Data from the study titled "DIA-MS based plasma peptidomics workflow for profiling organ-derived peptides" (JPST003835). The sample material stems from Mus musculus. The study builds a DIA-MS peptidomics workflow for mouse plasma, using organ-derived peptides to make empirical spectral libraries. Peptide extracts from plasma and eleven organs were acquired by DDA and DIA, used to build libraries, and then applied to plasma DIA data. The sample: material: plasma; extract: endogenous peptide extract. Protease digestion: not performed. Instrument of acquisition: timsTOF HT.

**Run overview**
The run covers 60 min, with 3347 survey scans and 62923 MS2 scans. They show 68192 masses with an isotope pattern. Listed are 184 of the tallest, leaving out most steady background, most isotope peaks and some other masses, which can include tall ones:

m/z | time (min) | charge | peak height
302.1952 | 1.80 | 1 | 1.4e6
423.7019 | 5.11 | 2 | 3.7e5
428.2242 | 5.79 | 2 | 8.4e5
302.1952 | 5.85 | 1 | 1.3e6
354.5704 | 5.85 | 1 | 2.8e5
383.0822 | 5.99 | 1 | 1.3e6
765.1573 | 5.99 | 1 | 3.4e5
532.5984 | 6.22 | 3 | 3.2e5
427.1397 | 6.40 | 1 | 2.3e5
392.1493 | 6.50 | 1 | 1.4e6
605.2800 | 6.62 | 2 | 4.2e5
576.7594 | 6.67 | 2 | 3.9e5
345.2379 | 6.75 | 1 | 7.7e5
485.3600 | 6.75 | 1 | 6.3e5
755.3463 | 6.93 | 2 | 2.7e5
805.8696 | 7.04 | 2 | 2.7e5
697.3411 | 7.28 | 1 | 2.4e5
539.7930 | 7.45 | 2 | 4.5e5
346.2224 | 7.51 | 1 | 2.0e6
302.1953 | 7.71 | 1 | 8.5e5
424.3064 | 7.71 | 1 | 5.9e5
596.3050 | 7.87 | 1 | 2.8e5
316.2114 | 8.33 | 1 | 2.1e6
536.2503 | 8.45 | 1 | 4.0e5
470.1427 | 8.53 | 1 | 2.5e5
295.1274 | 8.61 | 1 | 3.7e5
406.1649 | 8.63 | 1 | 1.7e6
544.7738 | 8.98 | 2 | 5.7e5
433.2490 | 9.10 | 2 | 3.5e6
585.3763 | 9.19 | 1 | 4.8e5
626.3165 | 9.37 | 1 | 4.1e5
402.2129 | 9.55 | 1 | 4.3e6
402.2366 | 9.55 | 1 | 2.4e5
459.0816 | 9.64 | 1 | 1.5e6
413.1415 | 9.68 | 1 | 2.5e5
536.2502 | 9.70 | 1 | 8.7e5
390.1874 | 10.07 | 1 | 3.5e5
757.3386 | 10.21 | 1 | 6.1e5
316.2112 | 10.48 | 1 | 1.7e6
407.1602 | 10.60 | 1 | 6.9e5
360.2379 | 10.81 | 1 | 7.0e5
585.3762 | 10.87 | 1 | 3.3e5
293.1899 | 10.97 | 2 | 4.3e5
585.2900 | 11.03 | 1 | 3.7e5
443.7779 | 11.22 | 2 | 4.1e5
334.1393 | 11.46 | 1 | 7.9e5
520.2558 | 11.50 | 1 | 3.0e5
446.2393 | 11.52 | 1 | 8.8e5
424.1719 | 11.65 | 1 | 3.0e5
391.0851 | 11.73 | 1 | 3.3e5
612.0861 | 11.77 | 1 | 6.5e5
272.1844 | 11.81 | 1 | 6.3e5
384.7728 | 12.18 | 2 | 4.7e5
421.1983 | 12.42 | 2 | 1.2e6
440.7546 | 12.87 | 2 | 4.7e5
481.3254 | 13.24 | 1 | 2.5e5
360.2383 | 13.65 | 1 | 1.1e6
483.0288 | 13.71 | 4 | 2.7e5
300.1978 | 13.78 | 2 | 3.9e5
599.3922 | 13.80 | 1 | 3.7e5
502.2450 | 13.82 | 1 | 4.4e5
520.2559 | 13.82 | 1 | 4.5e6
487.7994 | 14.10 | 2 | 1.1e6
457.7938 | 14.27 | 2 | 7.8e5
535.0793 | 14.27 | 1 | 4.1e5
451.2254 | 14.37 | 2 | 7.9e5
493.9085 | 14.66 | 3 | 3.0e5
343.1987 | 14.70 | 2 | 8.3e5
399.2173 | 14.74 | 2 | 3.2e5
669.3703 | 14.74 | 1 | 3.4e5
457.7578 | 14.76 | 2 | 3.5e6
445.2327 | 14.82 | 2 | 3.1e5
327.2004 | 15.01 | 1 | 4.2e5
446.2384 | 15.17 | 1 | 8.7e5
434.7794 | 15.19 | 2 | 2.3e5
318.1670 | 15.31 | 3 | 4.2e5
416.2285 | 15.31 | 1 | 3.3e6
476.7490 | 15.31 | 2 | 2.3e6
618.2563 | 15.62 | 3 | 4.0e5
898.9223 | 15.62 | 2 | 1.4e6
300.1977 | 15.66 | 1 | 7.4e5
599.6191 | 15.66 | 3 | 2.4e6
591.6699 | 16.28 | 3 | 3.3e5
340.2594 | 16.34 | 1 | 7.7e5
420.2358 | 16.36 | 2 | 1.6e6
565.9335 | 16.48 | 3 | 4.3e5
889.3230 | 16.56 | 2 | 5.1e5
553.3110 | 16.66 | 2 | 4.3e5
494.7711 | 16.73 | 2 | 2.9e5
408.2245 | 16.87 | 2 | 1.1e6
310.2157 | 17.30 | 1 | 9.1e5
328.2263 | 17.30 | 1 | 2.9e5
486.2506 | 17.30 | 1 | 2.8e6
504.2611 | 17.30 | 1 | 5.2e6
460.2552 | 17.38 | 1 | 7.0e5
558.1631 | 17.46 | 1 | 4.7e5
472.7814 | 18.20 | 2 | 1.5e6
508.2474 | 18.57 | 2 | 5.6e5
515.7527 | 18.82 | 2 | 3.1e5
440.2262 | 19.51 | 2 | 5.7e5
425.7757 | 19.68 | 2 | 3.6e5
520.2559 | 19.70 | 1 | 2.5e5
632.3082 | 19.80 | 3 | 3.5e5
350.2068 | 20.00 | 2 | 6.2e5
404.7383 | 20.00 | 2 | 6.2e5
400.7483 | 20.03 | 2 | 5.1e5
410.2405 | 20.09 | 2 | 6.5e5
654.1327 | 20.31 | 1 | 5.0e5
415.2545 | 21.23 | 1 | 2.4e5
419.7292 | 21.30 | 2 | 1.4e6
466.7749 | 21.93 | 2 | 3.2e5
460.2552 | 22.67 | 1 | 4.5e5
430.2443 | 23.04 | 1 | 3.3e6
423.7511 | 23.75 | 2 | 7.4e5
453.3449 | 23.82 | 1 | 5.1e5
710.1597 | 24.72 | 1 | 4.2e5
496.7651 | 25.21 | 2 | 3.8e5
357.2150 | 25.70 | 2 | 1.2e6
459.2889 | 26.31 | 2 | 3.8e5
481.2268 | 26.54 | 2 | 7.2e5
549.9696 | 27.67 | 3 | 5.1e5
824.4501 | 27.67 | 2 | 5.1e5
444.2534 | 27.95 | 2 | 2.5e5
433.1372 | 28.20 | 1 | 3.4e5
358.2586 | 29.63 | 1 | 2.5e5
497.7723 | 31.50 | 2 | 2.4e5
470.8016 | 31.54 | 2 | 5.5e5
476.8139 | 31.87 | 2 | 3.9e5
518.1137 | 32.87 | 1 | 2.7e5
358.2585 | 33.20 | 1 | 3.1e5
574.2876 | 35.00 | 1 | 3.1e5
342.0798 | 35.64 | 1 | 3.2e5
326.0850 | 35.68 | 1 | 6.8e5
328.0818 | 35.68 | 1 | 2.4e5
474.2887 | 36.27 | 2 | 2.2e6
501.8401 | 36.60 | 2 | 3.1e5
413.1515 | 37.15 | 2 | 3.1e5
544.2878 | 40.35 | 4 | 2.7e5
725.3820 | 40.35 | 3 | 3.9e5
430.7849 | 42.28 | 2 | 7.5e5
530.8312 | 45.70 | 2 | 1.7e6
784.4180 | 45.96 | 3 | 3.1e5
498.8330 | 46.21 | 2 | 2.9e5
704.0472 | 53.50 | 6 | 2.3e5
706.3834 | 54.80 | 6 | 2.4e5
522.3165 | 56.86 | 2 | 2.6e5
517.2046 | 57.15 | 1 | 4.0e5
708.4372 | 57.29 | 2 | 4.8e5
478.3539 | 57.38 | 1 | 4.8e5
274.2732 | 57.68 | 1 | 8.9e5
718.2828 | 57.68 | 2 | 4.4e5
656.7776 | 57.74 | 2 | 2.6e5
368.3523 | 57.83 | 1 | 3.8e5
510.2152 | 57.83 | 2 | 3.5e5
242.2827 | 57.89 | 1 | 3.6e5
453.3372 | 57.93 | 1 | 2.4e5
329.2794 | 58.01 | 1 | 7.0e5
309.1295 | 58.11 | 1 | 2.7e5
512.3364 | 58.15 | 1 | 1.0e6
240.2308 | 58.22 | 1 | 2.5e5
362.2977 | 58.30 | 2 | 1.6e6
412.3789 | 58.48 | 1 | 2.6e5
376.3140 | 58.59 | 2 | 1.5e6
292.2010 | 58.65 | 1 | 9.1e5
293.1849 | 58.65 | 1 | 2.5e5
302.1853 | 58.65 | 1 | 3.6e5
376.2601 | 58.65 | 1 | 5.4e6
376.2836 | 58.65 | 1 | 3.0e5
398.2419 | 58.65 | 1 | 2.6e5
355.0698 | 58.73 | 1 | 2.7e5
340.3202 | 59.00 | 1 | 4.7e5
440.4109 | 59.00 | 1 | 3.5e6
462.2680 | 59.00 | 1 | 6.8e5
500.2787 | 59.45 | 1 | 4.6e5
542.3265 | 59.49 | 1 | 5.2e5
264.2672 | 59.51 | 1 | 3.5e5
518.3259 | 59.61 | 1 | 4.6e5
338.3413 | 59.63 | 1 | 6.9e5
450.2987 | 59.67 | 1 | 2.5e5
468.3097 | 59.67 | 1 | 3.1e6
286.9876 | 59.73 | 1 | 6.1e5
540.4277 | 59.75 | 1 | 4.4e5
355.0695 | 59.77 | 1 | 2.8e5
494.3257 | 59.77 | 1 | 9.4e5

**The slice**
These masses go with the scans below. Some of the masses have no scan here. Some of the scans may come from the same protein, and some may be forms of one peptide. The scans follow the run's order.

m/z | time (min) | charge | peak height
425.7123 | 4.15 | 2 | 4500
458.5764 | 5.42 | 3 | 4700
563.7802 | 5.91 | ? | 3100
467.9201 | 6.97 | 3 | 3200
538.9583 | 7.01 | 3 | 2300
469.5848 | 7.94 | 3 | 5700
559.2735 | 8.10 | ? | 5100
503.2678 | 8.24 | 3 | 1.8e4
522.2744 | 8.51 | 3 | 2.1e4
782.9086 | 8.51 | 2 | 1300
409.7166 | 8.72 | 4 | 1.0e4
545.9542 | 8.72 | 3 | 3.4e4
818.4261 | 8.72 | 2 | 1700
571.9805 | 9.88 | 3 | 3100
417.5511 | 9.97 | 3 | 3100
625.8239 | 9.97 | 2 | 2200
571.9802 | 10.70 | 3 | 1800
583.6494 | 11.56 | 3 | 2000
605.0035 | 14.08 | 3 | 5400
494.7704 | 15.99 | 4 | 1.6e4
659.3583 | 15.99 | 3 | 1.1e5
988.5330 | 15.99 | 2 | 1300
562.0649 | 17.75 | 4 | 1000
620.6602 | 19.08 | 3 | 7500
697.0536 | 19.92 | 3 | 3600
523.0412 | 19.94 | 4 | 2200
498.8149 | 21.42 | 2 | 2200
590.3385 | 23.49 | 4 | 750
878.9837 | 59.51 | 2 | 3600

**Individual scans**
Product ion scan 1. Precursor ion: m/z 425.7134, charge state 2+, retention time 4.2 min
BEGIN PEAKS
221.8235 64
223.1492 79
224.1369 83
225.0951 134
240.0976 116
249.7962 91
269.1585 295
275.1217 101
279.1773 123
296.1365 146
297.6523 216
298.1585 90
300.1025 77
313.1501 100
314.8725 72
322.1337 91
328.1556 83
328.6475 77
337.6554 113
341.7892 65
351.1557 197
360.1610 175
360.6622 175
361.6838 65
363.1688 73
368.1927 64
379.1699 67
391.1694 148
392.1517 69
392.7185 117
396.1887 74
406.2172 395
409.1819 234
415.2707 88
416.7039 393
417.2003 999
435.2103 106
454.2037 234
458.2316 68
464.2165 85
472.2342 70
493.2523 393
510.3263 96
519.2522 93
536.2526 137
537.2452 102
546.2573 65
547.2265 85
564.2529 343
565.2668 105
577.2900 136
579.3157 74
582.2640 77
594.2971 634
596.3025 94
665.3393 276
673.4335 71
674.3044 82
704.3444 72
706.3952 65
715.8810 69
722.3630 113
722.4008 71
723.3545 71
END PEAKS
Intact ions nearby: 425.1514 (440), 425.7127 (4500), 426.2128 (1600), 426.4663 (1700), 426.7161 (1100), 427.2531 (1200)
Call: QGATSHHL - near certain, 99%
Source protein: Bifunctional glutamate/proline--tRNA ligase (Eprs1, Q8CGC7)
Assignments:
b3-NH3: 240.0976
y2: 269.1585
y5++: 297.6523
b7-H2O++: 351.1557
b7++: 360.1610
y7++: 361.6838
y3: 406.2172
parent-H2O++: 416.7039
parent-NH3++: 417.2003
y4: 493.2523
b6-H2O: 564.2529
b6: 582.2640
y5: 594.2971
y6: 665.3393
y7-H2O: 704.3444
y7: 722.3630

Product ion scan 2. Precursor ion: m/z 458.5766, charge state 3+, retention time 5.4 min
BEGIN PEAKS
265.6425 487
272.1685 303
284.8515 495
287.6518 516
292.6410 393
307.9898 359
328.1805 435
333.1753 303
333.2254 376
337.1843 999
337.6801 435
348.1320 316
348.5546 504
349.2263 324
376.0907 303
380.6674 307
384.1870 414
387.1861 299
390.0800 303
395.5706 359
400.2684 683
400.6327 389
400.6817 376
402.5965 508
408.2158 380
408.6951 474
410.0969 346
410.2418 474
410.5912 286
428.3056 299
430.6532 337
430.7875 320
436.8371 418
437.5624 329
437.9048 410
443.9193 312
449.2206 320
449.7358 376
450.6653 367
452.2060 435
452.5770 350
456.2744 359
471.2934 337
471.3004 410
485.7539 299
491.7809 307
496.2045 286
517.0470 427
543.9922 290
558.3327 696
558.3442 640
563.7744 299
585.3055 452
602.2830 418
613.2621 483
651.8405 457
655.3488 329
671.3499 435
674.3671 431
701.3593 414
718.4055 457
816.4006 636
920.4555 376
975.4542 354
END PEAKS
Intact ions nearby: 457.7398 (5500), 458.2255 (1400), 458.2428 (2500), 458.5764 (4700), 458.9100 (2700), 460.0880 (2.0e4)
Call: AGTRESVDSAKPR - near certain, 99%
Source protein: Vasopressin-neurophysin 2-copeptin (Avp, P35455)
Assignments:
y2: 272.1685
b6-H2O++: 292.6410
y6-H2O++: 328.1805
y6++: 337.1843
y3: 400.2684
b8++: 408.6951
b9++: 452.2060
parent-H2O+++: 452.5770
y4: 471.3004
y9-H2O++: 485.7539
y5: 558.3327
b6: 602.2830
y12++: 651.8405
y6-H2O: 655.3488
b7: 701.3593
b8: 816.4006

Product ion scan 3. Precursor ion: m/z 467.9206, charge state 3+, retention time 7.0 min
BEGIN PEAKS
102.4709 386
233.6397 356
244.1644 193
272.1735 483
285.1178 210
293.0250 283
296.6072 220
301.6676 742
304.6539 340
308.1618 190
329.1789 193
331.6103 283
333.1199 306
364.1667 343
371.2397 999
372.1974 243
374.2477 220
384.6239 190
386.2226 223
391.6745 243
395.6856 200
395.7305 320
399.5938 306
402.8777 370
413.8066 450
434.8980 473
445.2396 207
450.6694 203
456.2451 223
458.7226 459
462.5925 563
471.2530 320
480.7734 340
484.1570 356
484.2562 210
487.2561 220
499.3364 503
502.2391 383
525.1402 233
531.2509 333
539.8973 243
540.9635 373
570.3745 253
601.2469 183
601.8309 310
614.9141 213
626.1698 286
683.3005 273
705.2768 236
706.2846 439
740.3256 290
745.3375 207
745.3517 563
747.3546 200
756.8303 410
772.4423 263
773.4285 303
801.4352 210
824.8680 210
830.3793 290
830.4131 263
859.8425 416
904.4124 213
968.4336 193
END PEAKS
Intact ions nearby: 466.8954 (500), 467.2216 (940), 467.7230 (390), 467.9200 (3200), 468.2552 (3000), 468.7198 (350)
Call: GTRESVDSAKPRV - near certain, 99%
Source protein: Vasopressin-neurophysin 2-copeptin (Avp, P35455)
Assignments:
b7-H2O++: 364.1667
y3: 371.2397
y9-NH3++: 471.2530
y4: 499.3364
b5: 531.2509
y5: 570.3745
b7: 745.3517
y7: 772.4423

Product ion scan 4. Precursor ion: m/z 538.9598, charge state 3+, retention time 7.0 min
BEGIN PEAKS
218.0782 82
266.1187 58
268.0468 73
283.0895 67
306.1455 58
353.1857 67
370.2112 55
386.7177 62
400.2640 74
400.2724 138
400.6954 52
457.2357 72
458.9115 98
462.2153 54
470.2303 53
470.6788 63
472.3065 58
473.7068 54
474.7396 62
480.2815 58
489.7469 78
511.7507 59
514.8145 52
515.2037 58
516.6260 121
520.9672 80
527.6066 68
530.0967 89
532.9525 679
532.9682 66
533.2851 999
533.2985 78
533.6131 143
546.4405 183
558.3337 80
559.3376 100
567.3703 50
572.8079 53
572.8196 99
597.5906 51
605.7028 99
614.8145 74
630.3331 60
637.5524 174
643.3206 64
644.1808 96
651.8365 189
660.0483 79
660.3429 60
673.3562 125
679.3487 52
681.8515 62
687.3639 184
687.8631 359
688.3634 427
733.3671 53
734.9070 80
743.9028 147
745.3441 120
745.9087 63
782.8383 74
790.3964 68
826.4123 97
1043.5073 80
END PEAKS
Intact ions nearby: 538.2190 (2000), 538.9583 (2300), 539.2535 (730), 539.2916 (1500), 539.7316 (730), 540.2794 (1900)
Against scan 2, this peptide measures about 241.15 Da heavier. Recurring here: scan 2's y3, y5 and y12++.
Call: QLAGTRESVDSAKPR - near certain, 99%
Source protein: Vasopressin-neurophysin 2-copeptin (Avp, P35455)
Assignments:
b4-NH3: 353.1857
b4: 370.2112
y7++: 386.7177
y3: 400.2640
parent-H2O+++: 532.9525
parent-NH3+++: 533.2851
y5: 558.3337
y10++: 572.8079
y11-NH3++: 614.8145
y12-NH3++: 643.3206
y12++: 651.8365
y6: 673.3562
y13++: 687.3639
y14-H2O++: 734.9070
y14++: 743.9028
b8-NH3: 826.4123

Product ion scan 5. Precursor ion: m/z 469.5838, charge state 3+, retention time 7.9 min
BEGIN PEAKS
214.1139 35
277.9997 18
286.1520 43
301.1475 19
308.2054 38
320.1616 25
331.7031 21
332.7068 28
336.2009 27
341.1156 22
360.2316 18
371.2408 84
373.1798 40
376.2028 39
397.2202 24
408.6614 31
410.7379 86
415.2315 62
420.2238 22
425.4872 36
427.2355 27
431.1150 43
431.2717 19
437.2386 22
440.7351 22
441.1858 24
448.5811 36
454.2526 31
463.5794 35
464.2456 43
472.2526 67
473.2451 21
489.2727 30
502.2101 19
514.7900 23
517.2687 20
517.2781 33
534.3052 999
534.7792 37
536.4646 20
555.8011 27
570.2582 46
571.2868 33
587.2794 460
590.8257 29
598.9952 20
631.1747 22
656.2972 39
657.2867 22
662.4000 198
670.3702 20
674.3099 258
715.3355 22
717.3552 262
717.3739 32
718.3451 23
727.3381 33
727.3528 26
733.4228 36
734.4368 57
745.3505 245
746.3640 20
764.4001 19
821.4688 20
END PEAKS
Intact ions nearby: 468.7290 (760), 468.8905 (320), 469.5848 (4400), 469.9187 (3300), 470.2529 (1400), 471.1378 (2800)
Call: RESVDSAKPRVY - near certain, 99%
Source protein: Vasopressin-neurophysin 2-copeptin (Avp, P35455)
Assignments:
b2: 286.1520
y5++: 331.7031
b3: 373.1798
y7++: 410.7379
y3-NH3: 420.2238
parent-H2O+++: 463.5794
b4: 472.2526
y4-NH3: 517.2781
y4: 534.3052
b5-NH3: 570.2582
b5: 587.2794
b6-H2O: 656.2972
b6-NH3: 657.2867
y5: 662.4000
b6: 674.3099
a7: 717.3552
b7-H2O: 727.3381
b7: 745.3505

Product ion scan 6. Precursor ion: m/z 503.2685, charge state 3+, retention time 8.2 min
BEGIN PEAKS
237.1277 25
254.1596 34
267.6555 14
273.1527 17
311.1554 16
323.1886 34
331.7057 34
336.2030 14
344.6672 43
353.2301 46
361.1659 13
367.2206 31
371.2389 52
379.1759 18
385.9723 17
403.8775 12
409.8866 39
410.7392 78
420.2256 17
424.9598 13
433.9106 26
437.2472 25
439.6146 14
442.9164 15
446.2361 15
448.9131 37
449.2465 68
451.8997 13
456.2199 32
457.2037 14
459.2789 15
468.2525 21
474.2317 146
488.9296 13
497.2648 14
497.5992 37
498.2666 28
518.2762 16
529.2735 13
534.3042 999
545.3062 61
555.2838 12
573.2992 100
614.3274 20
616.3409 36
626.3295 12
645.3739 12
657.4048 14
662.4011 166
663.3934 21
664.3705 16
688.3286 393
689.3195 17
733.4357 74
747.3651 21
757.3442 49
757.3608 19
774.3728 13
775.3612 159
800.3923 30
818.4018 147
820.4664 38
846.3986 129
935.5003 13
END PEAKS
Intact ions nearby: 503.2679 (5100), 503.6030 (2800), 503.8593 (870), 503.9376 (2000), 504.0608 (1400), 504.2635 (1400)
Compared with scan 5, the neutral mass is about 101.05 Da heavier. The peaks in common include scan 5's y4, y5, y5++ and y7++. Shifted by that mass: that scan's b3 to 474.2317 (b4 here), b4 to 573.2992 (b5 here), b5 to 688.3286 (b6 here), b6 to 775.3612 (b7 here), b7 to 846.3986 (b8 here).
Call: TRESVDSAKPRVY - near certain, 99%
Source protein: Vasopressin-neurophysin 2-copeptin (Avp, P35455)
Assignments:
internal-PR: 254.1596
y4++: 267.6555
y5-NH3++: 323.1886
y5++: 331.7057
b6++: 344.6672
internal-PRV: 353.2301
y6++: 367.2206
b7-H2O++: 379.1759
y7++: 410.7392
y3-NH3: 420.2256
y3: 437.2472
a4: 446.2361
b4-H2O: 456.2199
b4-NH3: 457.2037
y8++: 468.2525
b4: 474.2317
parent-H2O+++: 497.2648
y4: 534.3042
a5: 545.3062
b5-H2O: 555.2838
b5: 573.2992
b11++: 614.3274
y5-NH3: 645.3739
y5: 662.4011
b6: 688.3286
y6: 733.4357
a7: 747.3651
b7-H2O: 757.3442
b7: 775.3612
a8: 818.4018
y7: 820.4664
b8: 846.3986
y8: 935.5003

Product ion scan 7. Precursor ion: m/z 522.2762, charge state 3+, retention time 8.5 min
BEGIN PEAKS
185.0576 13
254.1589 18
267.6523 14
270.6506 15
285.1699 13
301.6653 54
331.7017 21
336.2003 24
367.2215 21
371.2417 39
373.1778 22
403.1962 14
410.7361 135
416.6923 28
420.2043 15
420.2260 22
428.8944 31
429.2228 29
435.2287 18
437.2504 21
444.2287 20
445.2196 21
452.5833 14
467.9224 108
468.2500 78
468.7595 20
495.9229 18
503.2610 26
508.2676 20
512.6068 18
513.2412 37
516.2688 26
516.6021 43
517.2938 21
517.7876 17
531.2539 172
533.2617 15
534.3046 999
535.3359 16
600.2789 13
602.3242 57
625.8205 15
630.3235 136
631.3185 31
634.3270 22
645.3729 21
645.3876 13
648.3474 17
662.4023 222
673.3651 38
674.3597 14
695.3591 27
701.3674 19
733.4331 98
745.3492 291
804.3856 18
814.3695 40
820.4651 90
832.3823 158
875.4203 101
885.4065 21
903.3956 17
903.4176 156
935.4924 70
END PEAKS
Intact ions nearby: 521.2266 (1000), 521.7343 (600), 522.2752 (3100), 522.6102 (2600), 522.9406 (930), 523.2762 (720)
Relative to scan 6, this peptide measures about 57.02 Da heavier. Shared peaks include that scan's y5, y5++, y6, y6++, y7, y7++, y8 and y8++. Moved by the same mass, divided by the ion's charge: that scan's b4 to 531.2539 (b5 here), b5 to 630.3235 (b6 here), b6 to 745.3492 (b7 here), b6++ to 373.1778 (b7++ here), b7 to 832.3823 (b8 here).
Call: GTRESVDSAKPRVY - near certain, 99%
Source protein: Vasopressin-neurophysin 2-copeptin (Avp, P35455)
Assignments:
internal-PR: 254.1589
y4++: 267.6523
y5++: 331.7017
y6++: 367.2215
b7++: 373.1778
y7++: 410.7361
b8++: 416.6923
y3-NH3: 420.2260
y3: 437.2504
b4: 444.2287
y8++: 468.2500
a5: 503.2610
b5-H2O: 513.2412
b10++: 516.2688
parent-NH3+++: 516.6021
y9++: 517.7876
b5: 531.2539
y4: 534.3046
a6: 602.3242
y11++: 625.8205
b6: 630.3235
b12-NH3++: 634.3270
y5-NH3: 645.3729
y5: 662.4023
y12-NH3++: 695.3591
y6: 733.4331
b7: 745.3492
a8: 804.3856
b8-H2O: 814.3695
y7: 820.4651
b8: 832.3823
a9: 875.4203
b9-H2O: 885.4065
b9: 903.4176
y8: 935.4924

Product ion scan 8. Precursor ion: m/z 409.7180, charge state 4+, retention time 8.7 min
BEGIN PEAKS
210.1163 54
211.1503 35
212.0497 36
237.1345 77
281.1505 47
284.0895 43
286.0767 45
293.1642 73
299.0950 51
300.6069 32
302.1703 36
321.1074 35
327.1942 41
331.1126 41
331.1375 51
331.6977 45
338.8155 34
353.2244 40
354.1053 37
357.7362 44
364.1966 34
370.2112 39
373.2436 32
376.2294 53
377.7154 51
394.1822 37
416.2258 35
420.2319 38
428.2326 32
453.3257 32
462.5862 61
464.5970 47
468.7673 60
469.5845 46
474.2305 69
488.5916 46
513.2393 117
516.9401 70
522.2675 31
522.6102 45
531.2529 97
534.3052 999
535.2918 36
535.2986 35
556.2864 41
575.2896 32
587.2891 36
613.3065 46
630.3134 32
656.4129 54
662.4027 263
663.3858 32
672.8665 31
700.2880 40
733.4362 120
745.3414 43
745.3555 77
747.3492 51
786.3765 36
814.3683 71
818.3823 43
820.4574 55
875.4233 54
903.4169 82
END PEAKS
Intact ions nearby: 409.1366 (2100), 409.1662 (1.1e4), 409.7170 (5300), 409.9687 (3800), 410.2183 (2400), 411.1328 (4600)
Compared with scan 7, the neutral mass is about 71.04 Da heavier. Recurring here: that scan's y4, y5, y5++, y6 and y7. Shifted by that mass: that scan's b8 to 903.4169 (b9 here).
Call: AGTRESVDSAKPRVY - near certain, 99%
Source protein: Vasopressin-neurophysin 2-copeptin (Avp, P35455)
Assignments:
y2: 281.1505
y5++: 331.6977
y3-NH3: 420.2319
y12+++: 469.5845
internal-TRES: 474.2305
y14+++: 522.2675
y4: 534.3052
y5: 662.4027
y6: 733.4362
y7: 820.4574
a9: 875.4233
b9: 903.4169

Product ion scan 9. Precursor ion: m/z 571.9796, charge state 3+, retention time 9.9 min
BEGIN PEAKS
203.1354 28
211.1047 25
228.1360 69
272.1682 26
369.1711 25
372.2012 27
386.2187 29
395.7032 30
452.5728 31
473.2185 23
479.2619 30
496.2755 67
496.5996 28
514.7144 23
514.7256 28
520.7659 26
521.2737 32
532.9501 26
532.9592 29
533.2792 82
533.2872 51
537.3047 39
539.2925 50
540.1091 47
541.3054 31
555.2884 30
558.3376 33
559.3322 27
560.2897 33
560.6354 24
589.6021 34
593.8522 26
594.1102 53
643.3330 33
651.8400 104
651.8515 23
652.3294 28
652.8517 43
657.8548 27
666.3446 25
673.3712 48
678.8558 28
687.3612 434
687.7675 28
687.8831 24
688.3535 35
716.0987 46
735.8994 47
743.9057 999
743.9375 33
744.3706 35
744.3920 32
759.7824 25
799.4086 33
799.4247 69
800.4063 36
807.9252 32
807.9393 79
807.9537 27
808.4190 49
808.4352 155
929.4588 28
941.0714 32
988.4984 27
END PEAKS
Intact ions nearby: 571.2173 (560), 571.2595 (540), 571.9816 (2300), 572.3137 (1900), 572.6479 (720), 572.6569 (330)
Compared with scan 4, the neutral mass is about 99.06 Da heavier. Shared peaks include that scan's y5, y6, y12++, y13++ and y14++.
Call: VQLAGTRESVDSAKPR - near certain, 99%
Source protein: Vasopressin-neurophysin 2-copeptin (Avp, P35455)
Assignments:
b2-NH3: 211.1047
b2: 228.1360
y2: 272.1682
y5-NH3: 541.3054
y5: 558.3376
y12-NH3++: 643.3330
y12++: 651.8400
y6: 673.3712
y13-NH3++: 678.8558
y13++: 687.3612
y14++: 743.9057
y15-NH3++: 799.4247
y15++: 807.9252
y9: 988.4984

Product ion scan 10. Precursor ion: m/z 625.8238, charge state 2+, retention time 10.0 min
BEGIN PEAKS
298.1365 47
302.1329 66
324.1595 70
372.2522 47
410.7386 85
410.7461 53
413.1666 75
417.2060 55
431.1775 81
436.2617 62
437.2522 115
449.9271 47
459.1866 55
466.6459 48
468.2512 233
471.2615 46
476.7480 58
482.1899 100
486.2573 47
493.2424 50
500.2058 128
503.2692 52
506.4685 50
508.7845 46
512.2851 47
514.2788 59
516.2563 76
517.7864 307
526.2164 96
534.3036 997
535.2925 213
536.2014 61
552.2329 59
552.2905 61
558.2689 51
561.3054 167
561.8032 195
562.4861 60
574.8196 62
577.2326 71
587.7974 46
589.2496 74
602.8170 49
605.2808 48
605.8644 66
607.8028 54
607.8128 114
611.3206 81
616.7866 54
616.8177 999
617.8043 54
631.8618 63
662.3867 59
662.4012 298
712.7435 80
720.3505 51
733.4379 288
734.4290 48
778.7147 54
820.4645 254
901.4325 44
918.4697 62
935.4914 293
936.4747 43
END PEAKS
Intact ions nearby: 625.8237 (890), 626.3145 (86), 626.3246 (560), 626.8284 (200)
Against scan 5, the neutral mass is about 156.10 Da lighter. The peaks in common include that scan's y4, y5 and y7++. Shifted by that mass: scan 5's b5 to 431.1775 (b4 here), b7 to 589.2496 (b6 here).
Call: ESVDSAKPRVY - near certain, 99%
Source protein: Vasopressin-neurophysin 2-copeptin (Avp, P35455)
Assignments:
b3-H2O: 298.1365
internal-SVD: 302.1329
y7++: 410.7386
b4-H2O: 413.1666
b4: 431.1775
y3: 437.2522
y8++: 468.2512
b9-H2O++: 476.7480
b5-H2O: 500.2058
y9-H2O++: 508.7845
y9++: 517.7864
y4: 534.3036
b10++: 535.2925
y10-H2O++: 552.2905
y10++: 561.3054
y10++ M+1: 561.8032
b6: 589.2496
parent-H2O++: 616.8177
y5: 662.4012
y6: 733.4379
y7: 820.4645
y8-NH3: 918.4697
y8: 935.4914

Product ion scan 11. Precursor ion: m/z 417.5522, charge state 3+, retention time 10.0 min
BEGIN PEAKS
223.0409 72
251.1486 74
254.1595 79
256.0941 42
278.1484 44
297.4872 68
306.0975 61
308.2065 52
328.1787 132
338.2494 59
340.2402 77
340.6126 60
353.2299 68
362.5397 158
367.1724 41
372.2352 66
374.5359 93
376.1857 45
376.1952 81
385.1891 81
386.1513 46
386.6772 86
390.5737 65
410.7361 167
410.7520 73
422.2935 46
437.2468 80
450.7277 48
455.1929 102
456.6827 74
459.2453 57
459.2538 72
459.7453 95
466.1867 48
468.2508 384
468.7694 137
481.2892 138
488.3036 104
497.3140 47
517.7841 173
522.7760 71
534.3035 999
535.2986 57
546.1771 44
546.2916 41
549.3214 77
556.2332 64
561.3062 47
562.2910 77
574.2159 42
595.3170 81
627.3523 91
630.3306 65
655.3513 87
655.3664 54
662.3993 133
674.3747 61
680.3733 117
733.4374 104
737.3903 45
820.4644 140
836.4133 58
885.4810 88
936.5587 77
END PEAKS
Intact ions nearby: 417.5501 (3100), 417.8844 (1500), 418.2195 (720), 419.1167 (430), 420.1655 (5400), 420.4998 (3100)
The same neutral mass as scan 10, in a different charge state and at about the same time. The peaks in common include scan 10's y4, y5, y6, y7, y7++, y8++, y9++ and y10++.
Call: ESVDSAKPRVY - near certain, 99%
Source protein: Vasopressin-neurophysin 2-copeptin (Avp, P35455)
Assignments:
internal-PRV: 353.2299
y10+++: 374.5359
y7++: 410.7361
y3: 437.2468
y8-H2O++: 459.2453
y8-NH3++: 459.7453
y8++: 468.2508
y9++: 517.7841
y4: 534.3035
y10++: 561.3062
y5: 662.3993
y6: 733.4374
y7: 820.4644

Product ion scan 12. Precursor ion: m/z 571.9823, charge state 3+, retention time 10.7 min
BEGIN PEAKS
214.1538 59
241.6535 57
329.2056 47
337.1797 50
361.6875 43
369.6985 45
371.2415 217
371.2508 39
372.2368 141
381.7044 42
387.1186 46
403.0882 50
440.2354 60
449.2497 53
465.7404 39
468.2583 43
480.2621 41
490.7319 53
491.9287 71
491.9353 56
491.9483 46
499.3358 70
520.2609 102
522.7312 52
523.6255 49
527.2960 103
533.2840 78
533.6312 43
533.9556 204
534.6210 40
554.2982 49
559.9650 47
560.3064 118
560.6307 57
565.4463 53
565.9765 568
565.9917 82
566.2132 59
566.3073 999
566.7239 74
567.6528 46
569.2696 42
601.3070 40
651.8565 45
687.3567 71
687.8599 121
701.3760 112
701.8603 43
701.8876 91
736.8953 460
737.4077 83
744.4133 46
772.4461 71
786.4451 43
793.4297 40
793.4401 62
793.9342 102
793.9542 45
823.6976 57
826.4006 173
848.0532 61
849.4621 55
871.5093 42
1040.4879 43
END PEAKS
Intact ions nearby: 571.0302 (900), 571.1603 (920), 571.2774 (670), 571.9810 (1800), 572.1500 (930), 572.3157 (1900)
Compared with scan 4, the neutral mass is about 99.07 Da heavier. Shifted by that mass, divided by the ion's charge: scan 4's y3 to 499.3358 (y4 here), y12++ to 701.3760 (y13++ here), y13++ to 736.8953 (y14++ here), y14++ to 793.4401 (y15++ here).
Call: QLAGTRESVDSAKPRV - near certain, 99%
Source protein: Vasopressin-neurophysin 2-copeptin (Avp, P35455)
Assignments:
a2: 214.1538
y6++: 329.2056
b7-H2O++: 369.6985
y3: 371.2415
y4: 499.3358
b10-H2O++: 520.2609
parent-H2O+++: 565.9765
parent-NH3+++: 566.3073
y13++: 701.3760
y14++: 736.8953
y15++: 793.4401
b8-NH3: 826.4006
y8: 871.5093

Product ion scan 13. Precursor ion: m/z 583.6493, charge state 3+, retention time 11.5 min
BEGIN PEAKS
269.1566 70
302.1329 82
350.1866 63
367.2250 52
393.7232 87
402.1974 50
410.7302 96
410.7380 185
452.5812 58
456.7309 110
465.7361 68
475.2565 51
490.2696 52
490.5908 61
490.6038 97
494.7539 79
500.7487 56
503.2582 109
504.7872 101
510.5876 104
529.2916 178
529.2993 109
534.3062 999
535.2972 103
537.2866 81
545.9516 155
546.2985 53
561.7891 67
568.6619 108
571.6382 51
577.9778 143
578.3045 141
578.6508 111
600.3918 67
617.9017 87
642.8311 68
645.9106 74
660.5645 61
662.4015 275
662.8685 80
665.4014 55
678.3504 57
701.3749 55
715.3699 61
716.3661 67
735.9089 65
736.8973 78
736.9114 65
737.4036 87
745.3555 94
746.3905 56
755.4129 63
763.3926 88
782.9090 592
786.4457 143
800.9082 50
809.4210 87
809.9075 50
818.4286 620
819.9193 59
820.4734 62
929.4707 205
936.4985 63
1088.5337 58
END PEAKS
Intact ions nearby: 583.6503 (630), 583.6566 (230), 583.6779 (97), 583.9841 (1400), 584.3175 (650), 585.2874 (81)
Against scan 8, this peptide measures about 113.08 Da heavier. Recurring here: scan 8's y4, y5 and y7.
Call: LAGTRESVDSAKPRVY - very likely, 90%
Source protein: Vasopressin-neurophysin 2-copeptin (Avp, P35455)
Assignments:
internal-SVD: 302.1329
y6++: 367.2250
internal-DSAK: 402.1974
y7++: 410.7380
b9-NH3++: 456.7309
y4: 534.3062
y15+++: 545.9516
parent-NH3+++: 577.9778
y5: 662.4015
b7: 715.3699
y14++: 782.9090
y15-H2O++: 809.4210
y15-NH3++: 809.9075
y15++: 818.4286
y7: 820.4734
b9: 929.4707

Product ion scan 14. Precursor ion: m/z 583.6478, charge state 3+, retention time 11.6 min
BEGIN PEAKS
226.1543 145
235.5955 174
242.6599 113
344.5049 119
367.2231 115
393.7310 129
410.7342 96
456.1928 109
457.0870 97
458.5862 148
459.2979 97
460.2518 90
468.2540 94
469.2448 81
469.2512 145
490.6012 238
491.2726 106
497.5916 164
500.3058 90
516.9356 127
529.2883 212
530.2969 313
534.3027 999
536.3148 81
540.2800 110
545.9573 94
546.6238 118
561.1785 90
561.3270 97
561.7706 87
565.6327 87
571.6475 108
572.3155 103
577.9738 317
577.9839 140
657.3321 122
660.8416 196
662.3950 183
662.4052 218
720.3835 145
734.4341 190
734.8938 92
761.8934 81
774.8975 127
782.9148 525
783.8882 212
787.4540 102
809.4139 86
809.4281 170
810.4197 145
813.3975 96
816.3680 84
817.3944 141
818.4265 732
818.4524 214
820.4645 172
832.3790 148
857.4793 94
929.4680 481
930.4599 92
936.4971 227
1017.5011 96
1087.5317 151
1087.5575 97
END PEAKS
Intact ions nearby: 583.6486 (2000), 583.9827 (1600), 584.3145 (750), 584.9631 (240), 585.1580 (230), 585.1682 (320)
The same precursor as scan 13 and at about the same time. Recurring here: scan 13's b9, y4, y5, y6++, y7, y7++, y14++ and y15++.
Call: LAGTRESVDSAKPRVY - near certain, 99%
Source protein: Vasopressin-neurophysin 2-copeptin (Avp, P35455)
Assignments:
y6++: 367.2231
y7++: 410.7342
y8++: 468.2540
y4: 534.3027
parent-NH3+++: 577.9738
y5: 662.3950
b14++: 734.8938
y14++: 782.9148
y15-H2O++: 809.4139
y15++: 818.4265
y7: 820.4645
b9: 929.4680
b11: 1087.5317

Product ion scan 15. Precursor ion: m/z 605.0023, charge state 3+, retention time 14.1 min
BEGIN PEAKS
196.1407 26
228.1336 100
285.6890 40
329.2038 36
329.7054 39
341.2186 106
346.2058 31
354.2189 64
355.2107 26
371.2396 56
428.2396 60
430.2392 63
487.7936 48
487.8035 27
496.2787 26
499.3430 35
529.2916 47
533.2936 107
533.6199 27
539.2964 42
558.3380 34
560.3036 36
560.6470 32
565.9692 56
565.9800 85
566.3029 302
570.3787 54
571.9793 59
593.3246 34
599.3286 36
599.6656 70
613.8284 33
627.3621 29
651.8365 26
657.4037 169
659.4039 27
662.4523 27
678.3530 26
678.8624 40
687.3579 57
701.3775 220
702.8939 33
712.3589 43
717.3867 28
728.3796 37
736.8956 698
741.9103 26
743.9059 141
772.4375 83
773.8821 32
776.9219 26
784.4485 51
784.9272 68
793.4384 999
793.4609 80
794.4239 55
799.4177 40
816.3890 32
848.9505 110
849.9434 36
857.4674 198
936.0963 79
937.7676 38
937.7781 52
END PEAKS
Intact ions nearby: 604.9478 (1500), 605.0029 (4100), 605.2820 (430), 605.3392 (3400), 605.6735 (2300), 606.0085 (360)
Relative to scan 12, this peptide measures about 99.06 Da heavier. Recurring here: scan 12's y3, y4, y6++, y13++, y14++ and y15++.
Call: VQLAGTRESVDSAKPRV - near certain, 99%
Source protein: Vasopressin-neurophysin 2-copeptin (Avp, P35455)
Assignments:
b2: 228.1336
y5++: 285.6890
y6++: 329.2038
b3: 341.2186
y3-NH3: 354.2189
y3: 371.2396
b8++: 428.2396
y4: 499.3430
y15+++: 529.2916
y5: 570.3787
y16+++: 571.9793
parent-NH3+++: 599.3286
parent-NH3+++ M+1: 599.6656
y11-NH3++: 613.8284
y6: 657.4037
y13++: 701.3775
y14-NH3++: 728.3796
y14++: 736.8956
y7: 772.4375
y15-NH3++: 784.9272
y15++: 793.4384
y16-NH3++: 848.9505
y16++: 857.4674

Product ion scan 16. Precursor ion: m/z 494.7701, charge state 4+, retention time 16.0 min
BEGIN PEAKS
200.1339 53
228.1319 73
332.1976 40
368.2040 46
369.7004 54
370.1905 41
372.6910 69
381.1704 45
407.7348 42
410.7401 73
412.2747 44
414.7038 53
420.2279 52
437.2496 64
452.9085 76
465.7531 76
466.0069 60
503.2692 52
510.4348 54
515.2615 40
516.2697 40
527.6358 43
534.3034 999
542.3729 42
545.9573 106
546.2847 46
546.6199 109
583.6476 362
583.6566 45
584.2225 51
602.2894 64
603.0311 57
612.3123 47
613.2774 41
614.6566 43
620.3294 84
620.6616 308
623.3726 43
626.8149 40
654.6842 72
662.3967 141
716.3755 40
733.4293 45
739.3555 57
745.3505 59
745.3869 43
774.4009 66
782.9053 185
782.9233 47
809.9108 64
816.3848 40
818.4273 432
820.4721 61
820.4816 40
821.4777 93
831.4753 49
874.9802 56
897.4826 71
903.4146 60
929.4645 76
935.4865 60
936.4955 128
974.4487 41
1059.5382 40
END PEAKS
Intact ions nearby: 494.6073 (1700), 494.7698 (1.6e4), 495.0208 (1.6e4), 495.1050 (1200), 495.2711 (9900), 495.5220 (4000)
Compared with scan 15, the neutral mass is about 163.07 Da heavier. Shared peaks include scan 15's b2. Shifted by that mass, divided by the ion's charge: that scan's y3 to 534.3034 (y4 here), y4 to 662.3967 (y5 here), y5 to 733.4293 (y6 here), y6 to 820.4721 (y7 here), y6++ to 410.7401 (y7++ here).
Call: VQLAGTRESVDSAKPRVY - near certain, 99%
Source protein: Vasopressin-neurophysin 2-copeptin (Avp, P35455)
Assignments:
b2: 228.1319
y7++: 410.7401
y3-NH3: 420.2279
y3: 437.2496
y13+++: 503.2692
y4: 534.3034
y15+++: 545.9573
y16+++: 583.6476
y5: 662.3967
y6: 733.4293
y13-H2O++: 745.3869
y14-NH3++: 774.4009
y14++: 782.9053
y15-NH3++: 809.9108
y15++: 818.4273
y7: 820.4721
y16++: 874.9802
y8: 935.4865

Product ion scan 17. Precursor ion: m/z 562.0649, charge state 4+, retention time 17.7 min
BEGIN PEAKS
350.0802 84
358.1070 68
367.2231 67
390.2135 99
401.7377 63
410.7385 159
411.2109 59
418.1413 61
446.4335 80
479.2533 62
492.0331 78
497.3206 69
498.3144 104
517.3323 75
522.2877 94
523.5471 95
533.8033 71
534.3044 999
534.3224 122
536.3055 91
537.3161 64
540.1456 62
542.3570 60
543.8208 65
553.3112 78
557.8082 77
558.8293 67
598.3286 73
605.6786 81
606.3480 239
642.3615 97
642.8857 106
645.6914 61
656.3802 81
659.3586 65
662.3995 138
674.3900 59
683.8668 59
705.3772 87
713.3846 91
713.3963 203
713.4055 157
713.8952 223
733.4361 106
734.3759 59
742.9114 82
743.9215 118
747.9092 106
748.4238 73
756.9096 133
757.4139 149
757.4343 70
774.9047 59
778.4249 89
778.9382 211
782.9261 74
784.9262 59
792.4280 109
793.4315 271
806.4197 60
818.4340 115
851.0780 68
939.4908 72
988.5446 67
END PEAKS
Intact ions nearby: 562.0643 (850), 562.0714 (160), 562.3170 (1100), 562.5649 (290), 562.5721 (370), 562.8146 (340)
Against scan 16, the neutral mass is about 269.18 Da heavier. Shared peaks include scan 16's y4, y5, y6, y7++ and y15++. Moved by the same mass: scan 16's b2 to 497.3206 (b4 here).
Call: RLVQLAGTRESVDSAKPRVY - very likely, 90%
Source protein: Vasopressin-neurophysin 2-copeptin (Avp, P35455)
Assignments:
y6++: 367.2231
y7-H2O++: 401.7377
y7++: 410.7385
b4: 497.3206
b9++: 498.3144
y4: 534.3044
parent-NH3++++: 557.8082
b11++: 606.3480
y18+++: 659.3586
y5: 662.3995
b13++: 713.3963
b13++ M+1: 713.8952
y6: 733.4361
b14-H2O++: 747.9092
b14++: 756.9096
b14++ M+1: 757.4139
b15++: 792.4280
y15++: 818.4340

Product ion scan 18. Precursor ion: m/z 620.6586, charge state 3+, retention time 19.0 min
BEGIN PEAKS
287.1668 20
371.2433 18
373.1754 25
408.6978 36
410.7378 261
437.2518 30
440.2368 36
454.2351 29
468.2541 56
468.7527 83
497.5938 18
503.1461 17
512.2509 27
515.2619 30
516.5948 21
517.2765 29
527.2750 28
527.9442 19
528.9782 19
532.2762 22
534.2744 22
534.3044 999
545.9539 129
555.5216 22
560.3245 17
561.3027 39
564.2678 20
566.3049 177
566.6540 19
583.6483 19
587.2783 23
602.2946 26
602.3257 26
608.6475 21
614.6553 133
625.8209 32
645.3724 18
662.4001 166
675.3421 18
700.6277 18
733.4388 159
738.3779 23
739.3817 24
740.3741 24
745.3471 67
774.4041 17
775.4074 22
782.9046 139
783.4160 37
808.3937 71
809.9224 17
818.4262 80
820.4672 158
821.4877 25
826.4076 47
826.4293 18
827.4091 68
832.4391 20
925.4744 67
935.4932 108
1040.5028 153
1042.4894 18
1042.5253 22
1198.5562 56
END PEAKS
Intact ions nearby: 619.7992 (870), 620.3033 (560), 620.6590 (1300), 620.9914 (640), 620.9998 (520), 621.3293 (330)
Against scan 13, the neutral mass is about 111.03 Da heavier. The peaks in common include that scan's y4, y5, y7, y7++, y14++, y15++ and y15+++. Shifted by that mass: scan 13's b7 to 826.4076 (b8 here), b9 to 1040.5028 (b10 here).
Call: [Gln->pyro-Glu]-QLAGTRESVDSAKPRVY - near certain, 99%
Source protein: Vasopressin-neurophysin 2-copeptin (Avp, P35455)
Assignments:
internal-VDSA: 373.1754
y7++: 410.7378
y3: 437.2518
b5: 454.2351
y8++: 468.2541
y4-NH3: 517.2765
y4: 534.3044
y15+++: 545.9539
y10++: 561.3027
b11++: 564.2678
y16+++: 583.6483
parent-H2O+++: 614.6553
y11++: 625.8209
y5-NH3: 645.3724
y5: 662.4001
y6: 733.4388
b7: 739.3817
y14-NH3++: 774.4041
y14++: 782.9046
b8-H2O: 808.3937
y15-NH3++: 809.9224
y15++: 818.4262
y7: 820.4672
b8: 826.4076
b9: 925.4744
y8: 935.4932
b10: 1040.5028
b12: 1198.5562

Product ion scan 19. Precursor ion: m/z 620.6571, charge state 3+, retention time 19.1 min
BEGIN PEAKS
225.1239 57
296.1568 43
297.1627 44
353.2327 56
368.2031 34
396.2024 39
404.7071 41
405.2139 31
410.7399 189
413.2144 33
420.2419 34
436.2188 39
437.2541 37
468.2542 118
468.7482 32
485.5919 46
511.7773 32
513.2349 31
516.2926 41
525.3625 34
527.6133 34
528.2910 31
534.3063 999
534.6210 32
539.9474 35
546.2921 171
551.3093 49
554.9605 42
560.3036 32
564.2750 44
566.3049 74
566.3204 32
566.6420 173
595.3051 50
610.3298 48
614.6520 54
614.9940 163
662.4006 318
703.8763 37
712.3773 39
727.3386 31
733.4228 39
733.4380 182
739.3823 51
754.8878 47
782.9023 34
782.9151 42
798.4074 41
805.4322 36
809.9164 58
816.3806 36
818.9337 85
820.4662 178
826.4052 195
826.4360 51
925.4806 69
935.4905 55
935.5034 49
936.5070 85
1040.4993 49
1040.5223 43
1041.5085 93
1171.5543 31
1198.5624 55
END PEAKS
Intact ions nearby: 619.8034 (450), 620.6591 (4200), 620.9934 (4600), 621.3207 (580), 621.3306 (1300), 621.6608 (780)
The same precursor as scan 18 and at about the same time. Recurring here: that scan's y4, y5, y6, y7, y7++, y8, y8++ and y14++.
Call: [Gln->pyro-Glu]-QLAGTRESVDSAKPRVY - near certain, 99%
Source protein: Vasopressin-neurophysin 2-copeptin (Avp, P35455)
Assignments:
b2: 225.1239
b3: 296.1568
internal-PRV: 353.2327
b8-H2O++: 404.7071
y7++: 410.7399
b5-H2O: 436.2188
y3: 437.2541
y8++: 468.2542
y4-H2O: 516.2926
y4: 534.3063
b11++: 564.2750
b6: 610.3298
parent-H2O+++: 614.6520
parent-NH3+++: 614.9940
y5: 662.4006
y12++: 703.8763
y6: 733.4380
b7: 739.3823
y14++: 782.9023
a8: 798.4074
y15-NH3++: 809.9164
y7: 820.4662
b8: 826.4052
b9: 925.4806
y8: 935.4905
b10: 1040.4993
b12: 1198.5624

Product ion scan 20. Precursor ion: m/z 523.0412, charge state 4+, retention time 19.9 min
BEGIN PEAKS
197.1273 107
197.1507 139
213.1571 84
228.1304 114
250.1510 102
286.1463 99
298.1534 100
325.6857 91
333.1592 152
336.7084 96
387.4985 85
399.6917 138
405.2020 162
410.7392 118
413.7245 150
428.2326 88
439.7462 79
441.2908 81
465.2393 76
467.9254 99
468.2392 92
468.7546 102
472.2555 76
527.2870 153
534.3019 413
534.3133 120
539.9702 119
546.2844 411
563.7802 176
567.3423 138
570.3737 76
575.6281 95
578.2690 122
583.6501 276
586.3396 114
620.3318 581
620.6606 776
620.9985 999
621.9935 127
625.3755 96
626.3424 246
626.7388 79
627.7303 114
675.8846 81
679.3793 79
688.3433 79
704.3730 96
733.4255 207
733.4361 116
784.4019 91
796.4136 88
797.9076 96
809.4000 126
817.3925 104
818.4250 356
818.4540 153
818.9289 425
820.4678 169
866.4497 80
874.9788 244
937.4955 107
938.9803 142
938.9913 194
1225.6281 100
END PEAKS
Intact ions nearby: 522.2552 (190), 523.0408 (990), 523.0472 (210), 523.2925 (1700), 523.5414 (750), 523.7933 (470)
Against scan 16, the neutral mass is about 113.08 Da heavier. Shared peaks include scan 16's y4, y6, y7, y7++, y15++, y16++ and y16+++.
Call: LVQLAGTRESVDSAKPRVY - very likely, 90%
Source protein: Vasopressin-neurophysin 2-copeptin (Avp, P35455)
Assignments:
b2: 213.1571
y7++: 410.7392
internal-RESV: 472.2555
y4: 534.3019
y16+++: 583.6501
y17+++: 626.3424
y6: 733.4361
y15++: 818.4250
y15++ M+1: 818.9289
y7: 820.4678
y16-NH3++: 866.4497
y16++: 874.9788
y17++: 938.9913

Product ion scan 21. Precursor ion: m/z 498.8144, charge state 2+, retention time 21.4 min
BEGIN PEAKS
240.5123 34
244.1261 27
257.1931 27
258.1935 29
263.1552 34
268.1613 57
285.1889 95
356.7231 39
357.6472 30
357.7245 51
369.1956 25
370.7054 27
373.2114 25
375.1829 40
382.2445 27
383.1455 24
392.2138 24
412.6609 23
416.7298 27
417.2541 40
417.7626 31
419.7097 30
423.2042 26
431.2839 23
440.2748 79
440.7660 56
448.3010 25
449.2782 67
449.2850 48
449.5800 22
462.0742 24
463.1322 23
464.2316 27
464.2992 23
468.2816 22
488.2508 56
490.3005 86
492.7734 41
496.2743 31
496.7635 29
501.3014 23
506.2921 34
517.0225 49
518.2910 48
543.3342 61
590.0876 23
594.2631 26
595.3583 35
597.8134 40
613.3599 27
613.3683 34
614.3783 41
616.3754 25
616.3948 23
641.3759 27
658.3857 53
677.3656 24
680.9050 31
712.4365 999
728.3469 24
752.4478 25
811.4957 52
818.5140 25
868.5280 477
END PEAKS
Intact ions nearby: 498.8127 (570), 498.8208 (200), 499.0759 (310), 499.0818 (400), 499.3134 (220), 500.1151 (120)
Call: KGVPVRLEV - near certain, 99%
Source protein: Bifunctional glutamate/proline--tRNA ligase (Eprs1, Q8CGC7)
Assignments:
a3: 257.1931
b3-NH3: 268.1613
b3: 285.1889
y6++: 356.7231
b4: 382.2445
b8++: 440.2748
parent-NH3++: 490.3005
internal-PVRLE: 595.3583
y6: 712.4365
y7: 811.4957
y8: 868.5280

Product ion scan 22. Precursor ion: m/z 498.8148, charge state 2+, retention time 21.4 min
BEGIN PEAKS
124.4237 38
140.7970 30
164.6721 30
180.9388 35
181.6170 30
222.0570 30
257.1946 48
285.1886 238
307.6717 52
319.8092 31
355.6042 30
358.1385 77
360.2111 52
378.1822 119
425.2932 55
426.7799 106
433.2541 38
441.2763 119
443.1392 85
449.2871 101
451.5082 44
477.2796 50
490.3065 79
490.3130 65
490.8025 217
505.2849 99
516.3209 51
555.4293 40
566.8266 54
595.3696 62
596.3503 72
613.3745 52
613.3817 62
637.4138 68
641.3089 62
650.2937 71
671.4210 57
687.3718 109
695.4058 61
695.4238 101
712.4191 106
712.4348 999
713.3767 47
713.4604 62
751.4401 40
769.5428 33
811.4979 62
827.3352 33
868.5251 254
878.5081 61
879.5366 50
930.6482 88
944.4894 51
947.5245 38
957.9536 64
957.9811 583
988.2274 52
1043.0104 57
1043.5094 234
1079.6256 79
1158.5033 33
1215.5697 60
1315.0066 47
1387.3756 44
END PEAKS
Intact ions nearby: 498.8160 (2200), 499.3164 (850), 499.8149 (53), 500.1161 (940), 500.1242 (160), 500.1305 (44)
The same precursor as scan 21 and at about the same time. Shared peaks include that scan's b3, y6, y7 and y8.
Call: KGVPVRLEV - near certain, 99%
Source protein: Bifunctional glutamate/proline--tRNA ligase (Eprs1, Q8CGC7)
Assignments:
a3: 257.1946
b3: 285.1886
y3: 360.2111
parent-NH3++: 490.3065
y4: 516.3209
b6: 637.4138
y6-NH3: 695.4058
y6: 712.4348
y7: 811.4979
y8: 868.5251
b8: 879.5366

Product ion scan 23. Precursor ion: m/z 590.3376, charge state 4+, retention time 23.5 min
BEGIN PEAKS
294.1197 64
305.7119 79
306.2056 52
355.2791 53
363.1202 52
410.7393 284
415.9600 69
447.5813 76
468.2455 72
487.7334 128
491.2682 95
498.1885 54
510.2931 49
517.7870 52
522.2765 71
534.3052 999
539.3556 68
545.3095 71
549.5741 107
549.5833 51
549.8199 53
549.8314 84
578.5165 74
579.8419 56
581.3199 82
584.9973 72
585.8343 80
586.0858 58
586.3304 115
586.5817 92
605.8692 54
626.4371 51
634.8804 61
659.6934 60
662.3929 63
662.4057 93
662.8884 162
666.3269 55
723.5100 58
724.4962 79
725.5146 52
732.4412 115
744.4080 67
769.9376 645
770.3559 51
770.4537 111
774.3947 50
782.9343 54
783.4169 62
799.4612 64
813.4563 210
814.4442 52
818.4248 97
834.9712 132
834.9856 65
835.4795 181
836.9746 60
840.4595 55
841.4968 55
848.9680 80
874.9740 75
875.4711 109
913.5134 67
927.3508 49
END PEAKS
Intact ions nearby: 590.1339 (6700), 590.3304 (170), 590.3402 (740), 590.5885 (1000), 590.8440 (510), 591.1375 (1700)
Relative to scan 17, the neutral mass is about 113.09 Da heavier. The peaks in common include that scan's y4, y5, y7++ and y15++. Moved by the same mass, divided by the ion's charge: that scan's b11++ to 662.8884 (b12++ here), b13++ to 769.9376 (b14++ here), b14++ to 813.4563 (b15++ here), b15++ to 848.9680 (b16++ here).
Call: LRLVQLAGTRESVDSAKPRVY - very likely, 90%
Source protein: Vasopressin-neurophysin 2-copeptin (Avp, P35455)
Assignments:
a3: 355.2791
y7++: 410.7393
y8++: 468.2455
y9++: 517.7870
y14+++: 522.2765
y4: 534.3052
parent-H2O++++: 585.8343
parent-NH3++++: 586.0858
y5: 662.3929
b12++: 662.8884
b14++: 769.9376
y14-NH3++: 774.3947
b15++: 813.4563
y15++: 818.4248
b16-NH3++: 840.4595
b16++: 848.9680
y16++: 874.9740
y16++ M+1: 875.4711

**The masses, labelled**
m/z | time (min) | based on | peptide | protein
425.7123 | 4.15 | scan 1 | QGATSHHL | Eprs1
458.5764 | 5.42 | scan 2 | AGTRESVDSAKPR | Avp
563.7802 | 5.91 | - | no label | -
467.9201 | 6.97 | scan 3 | GTRESVDSAKPRV | Avp
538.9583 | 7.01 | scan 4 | QLAGTRESVDSAKPR | Avp
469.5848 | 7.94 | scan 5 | RESVDSAKPRVY | Avp
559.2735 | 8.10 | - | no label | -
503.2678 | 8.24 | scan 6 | TRESVDSAKPRVY | Avp
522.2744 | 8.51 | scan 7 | GTRESVDSAKPRVY | Avp
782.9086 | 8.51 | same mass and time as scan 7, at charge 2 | GTRESVDSAKPRVY | Avp
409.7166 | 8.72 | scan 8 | AGTRESVDSAKPRVY | Avp
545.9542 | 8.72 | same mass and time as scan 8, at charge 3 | AGTRESVDSAKPRVY | Avp
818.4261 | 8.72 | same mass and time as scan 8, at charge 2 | AGTRESVDSAKPRVY | Avp
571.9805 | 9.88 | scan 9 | VQLAGTRESVDSAKPR | Avp
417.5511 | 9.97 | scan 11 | ESVDSAKPRVY | Avp
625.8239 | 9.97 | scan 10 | ESVDSAKPRVY | Avp
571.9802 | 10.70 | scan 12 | QLAGTRESVDSAKPRV | Avp
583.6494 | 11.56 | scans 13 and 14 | LAGTRESVDSAKPRVY | Avp
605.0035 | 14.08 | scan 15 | VQLAGTRESVDSAKPRV | Avp
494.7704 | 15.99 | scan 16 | VQLAGTRESVDSAKPRVY | Avp
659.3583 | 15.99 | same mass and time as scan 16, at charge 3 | VQLAGTRESVDSAKPRVY | Avp
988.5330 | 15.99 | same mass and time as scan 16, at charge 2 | VQLAGTRESVDSAKPRVY | Avp
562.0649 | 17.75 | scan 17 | RLVQLAGTRESVDSAKPRVY | Avp
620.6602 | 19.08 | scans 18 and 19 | [Gln->pyro-Glu]-QLAGTRESVDSAKPRVY | Avp
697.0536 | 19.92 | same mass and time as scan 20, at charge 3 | LVQLAGTRESVDSAKPRVY | Avp
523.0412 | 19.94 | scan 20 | LVQLAGTRESVDSAKPRVY | Avp
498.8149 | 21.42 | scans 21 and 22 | KGVPVRLEV | Eprs1
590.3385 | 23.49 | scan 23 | LRLVQLAGTRESVDSAKPRVY | Avp
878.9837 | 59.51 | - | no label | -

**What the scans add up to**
- Scans 1, 21 and 22: 2 peptides of Bifunctional glutamate/proline--tRNA ligase (Eprs1, Q8CGC7). These scans cover residues 1237-1244 and 1361-1369 of its 1512 residues.
- Scans 2, 3, 4, 5, 6, 7, 8, 9, 10, 11, 12, 13, 14, 15, 16, 17, 18, 19, 20 and 23: 17 peptides of Vasopressin-neurophysin 2-copeptin (Avp, P35455). These scans cover residues 148-168 of its 168 residues.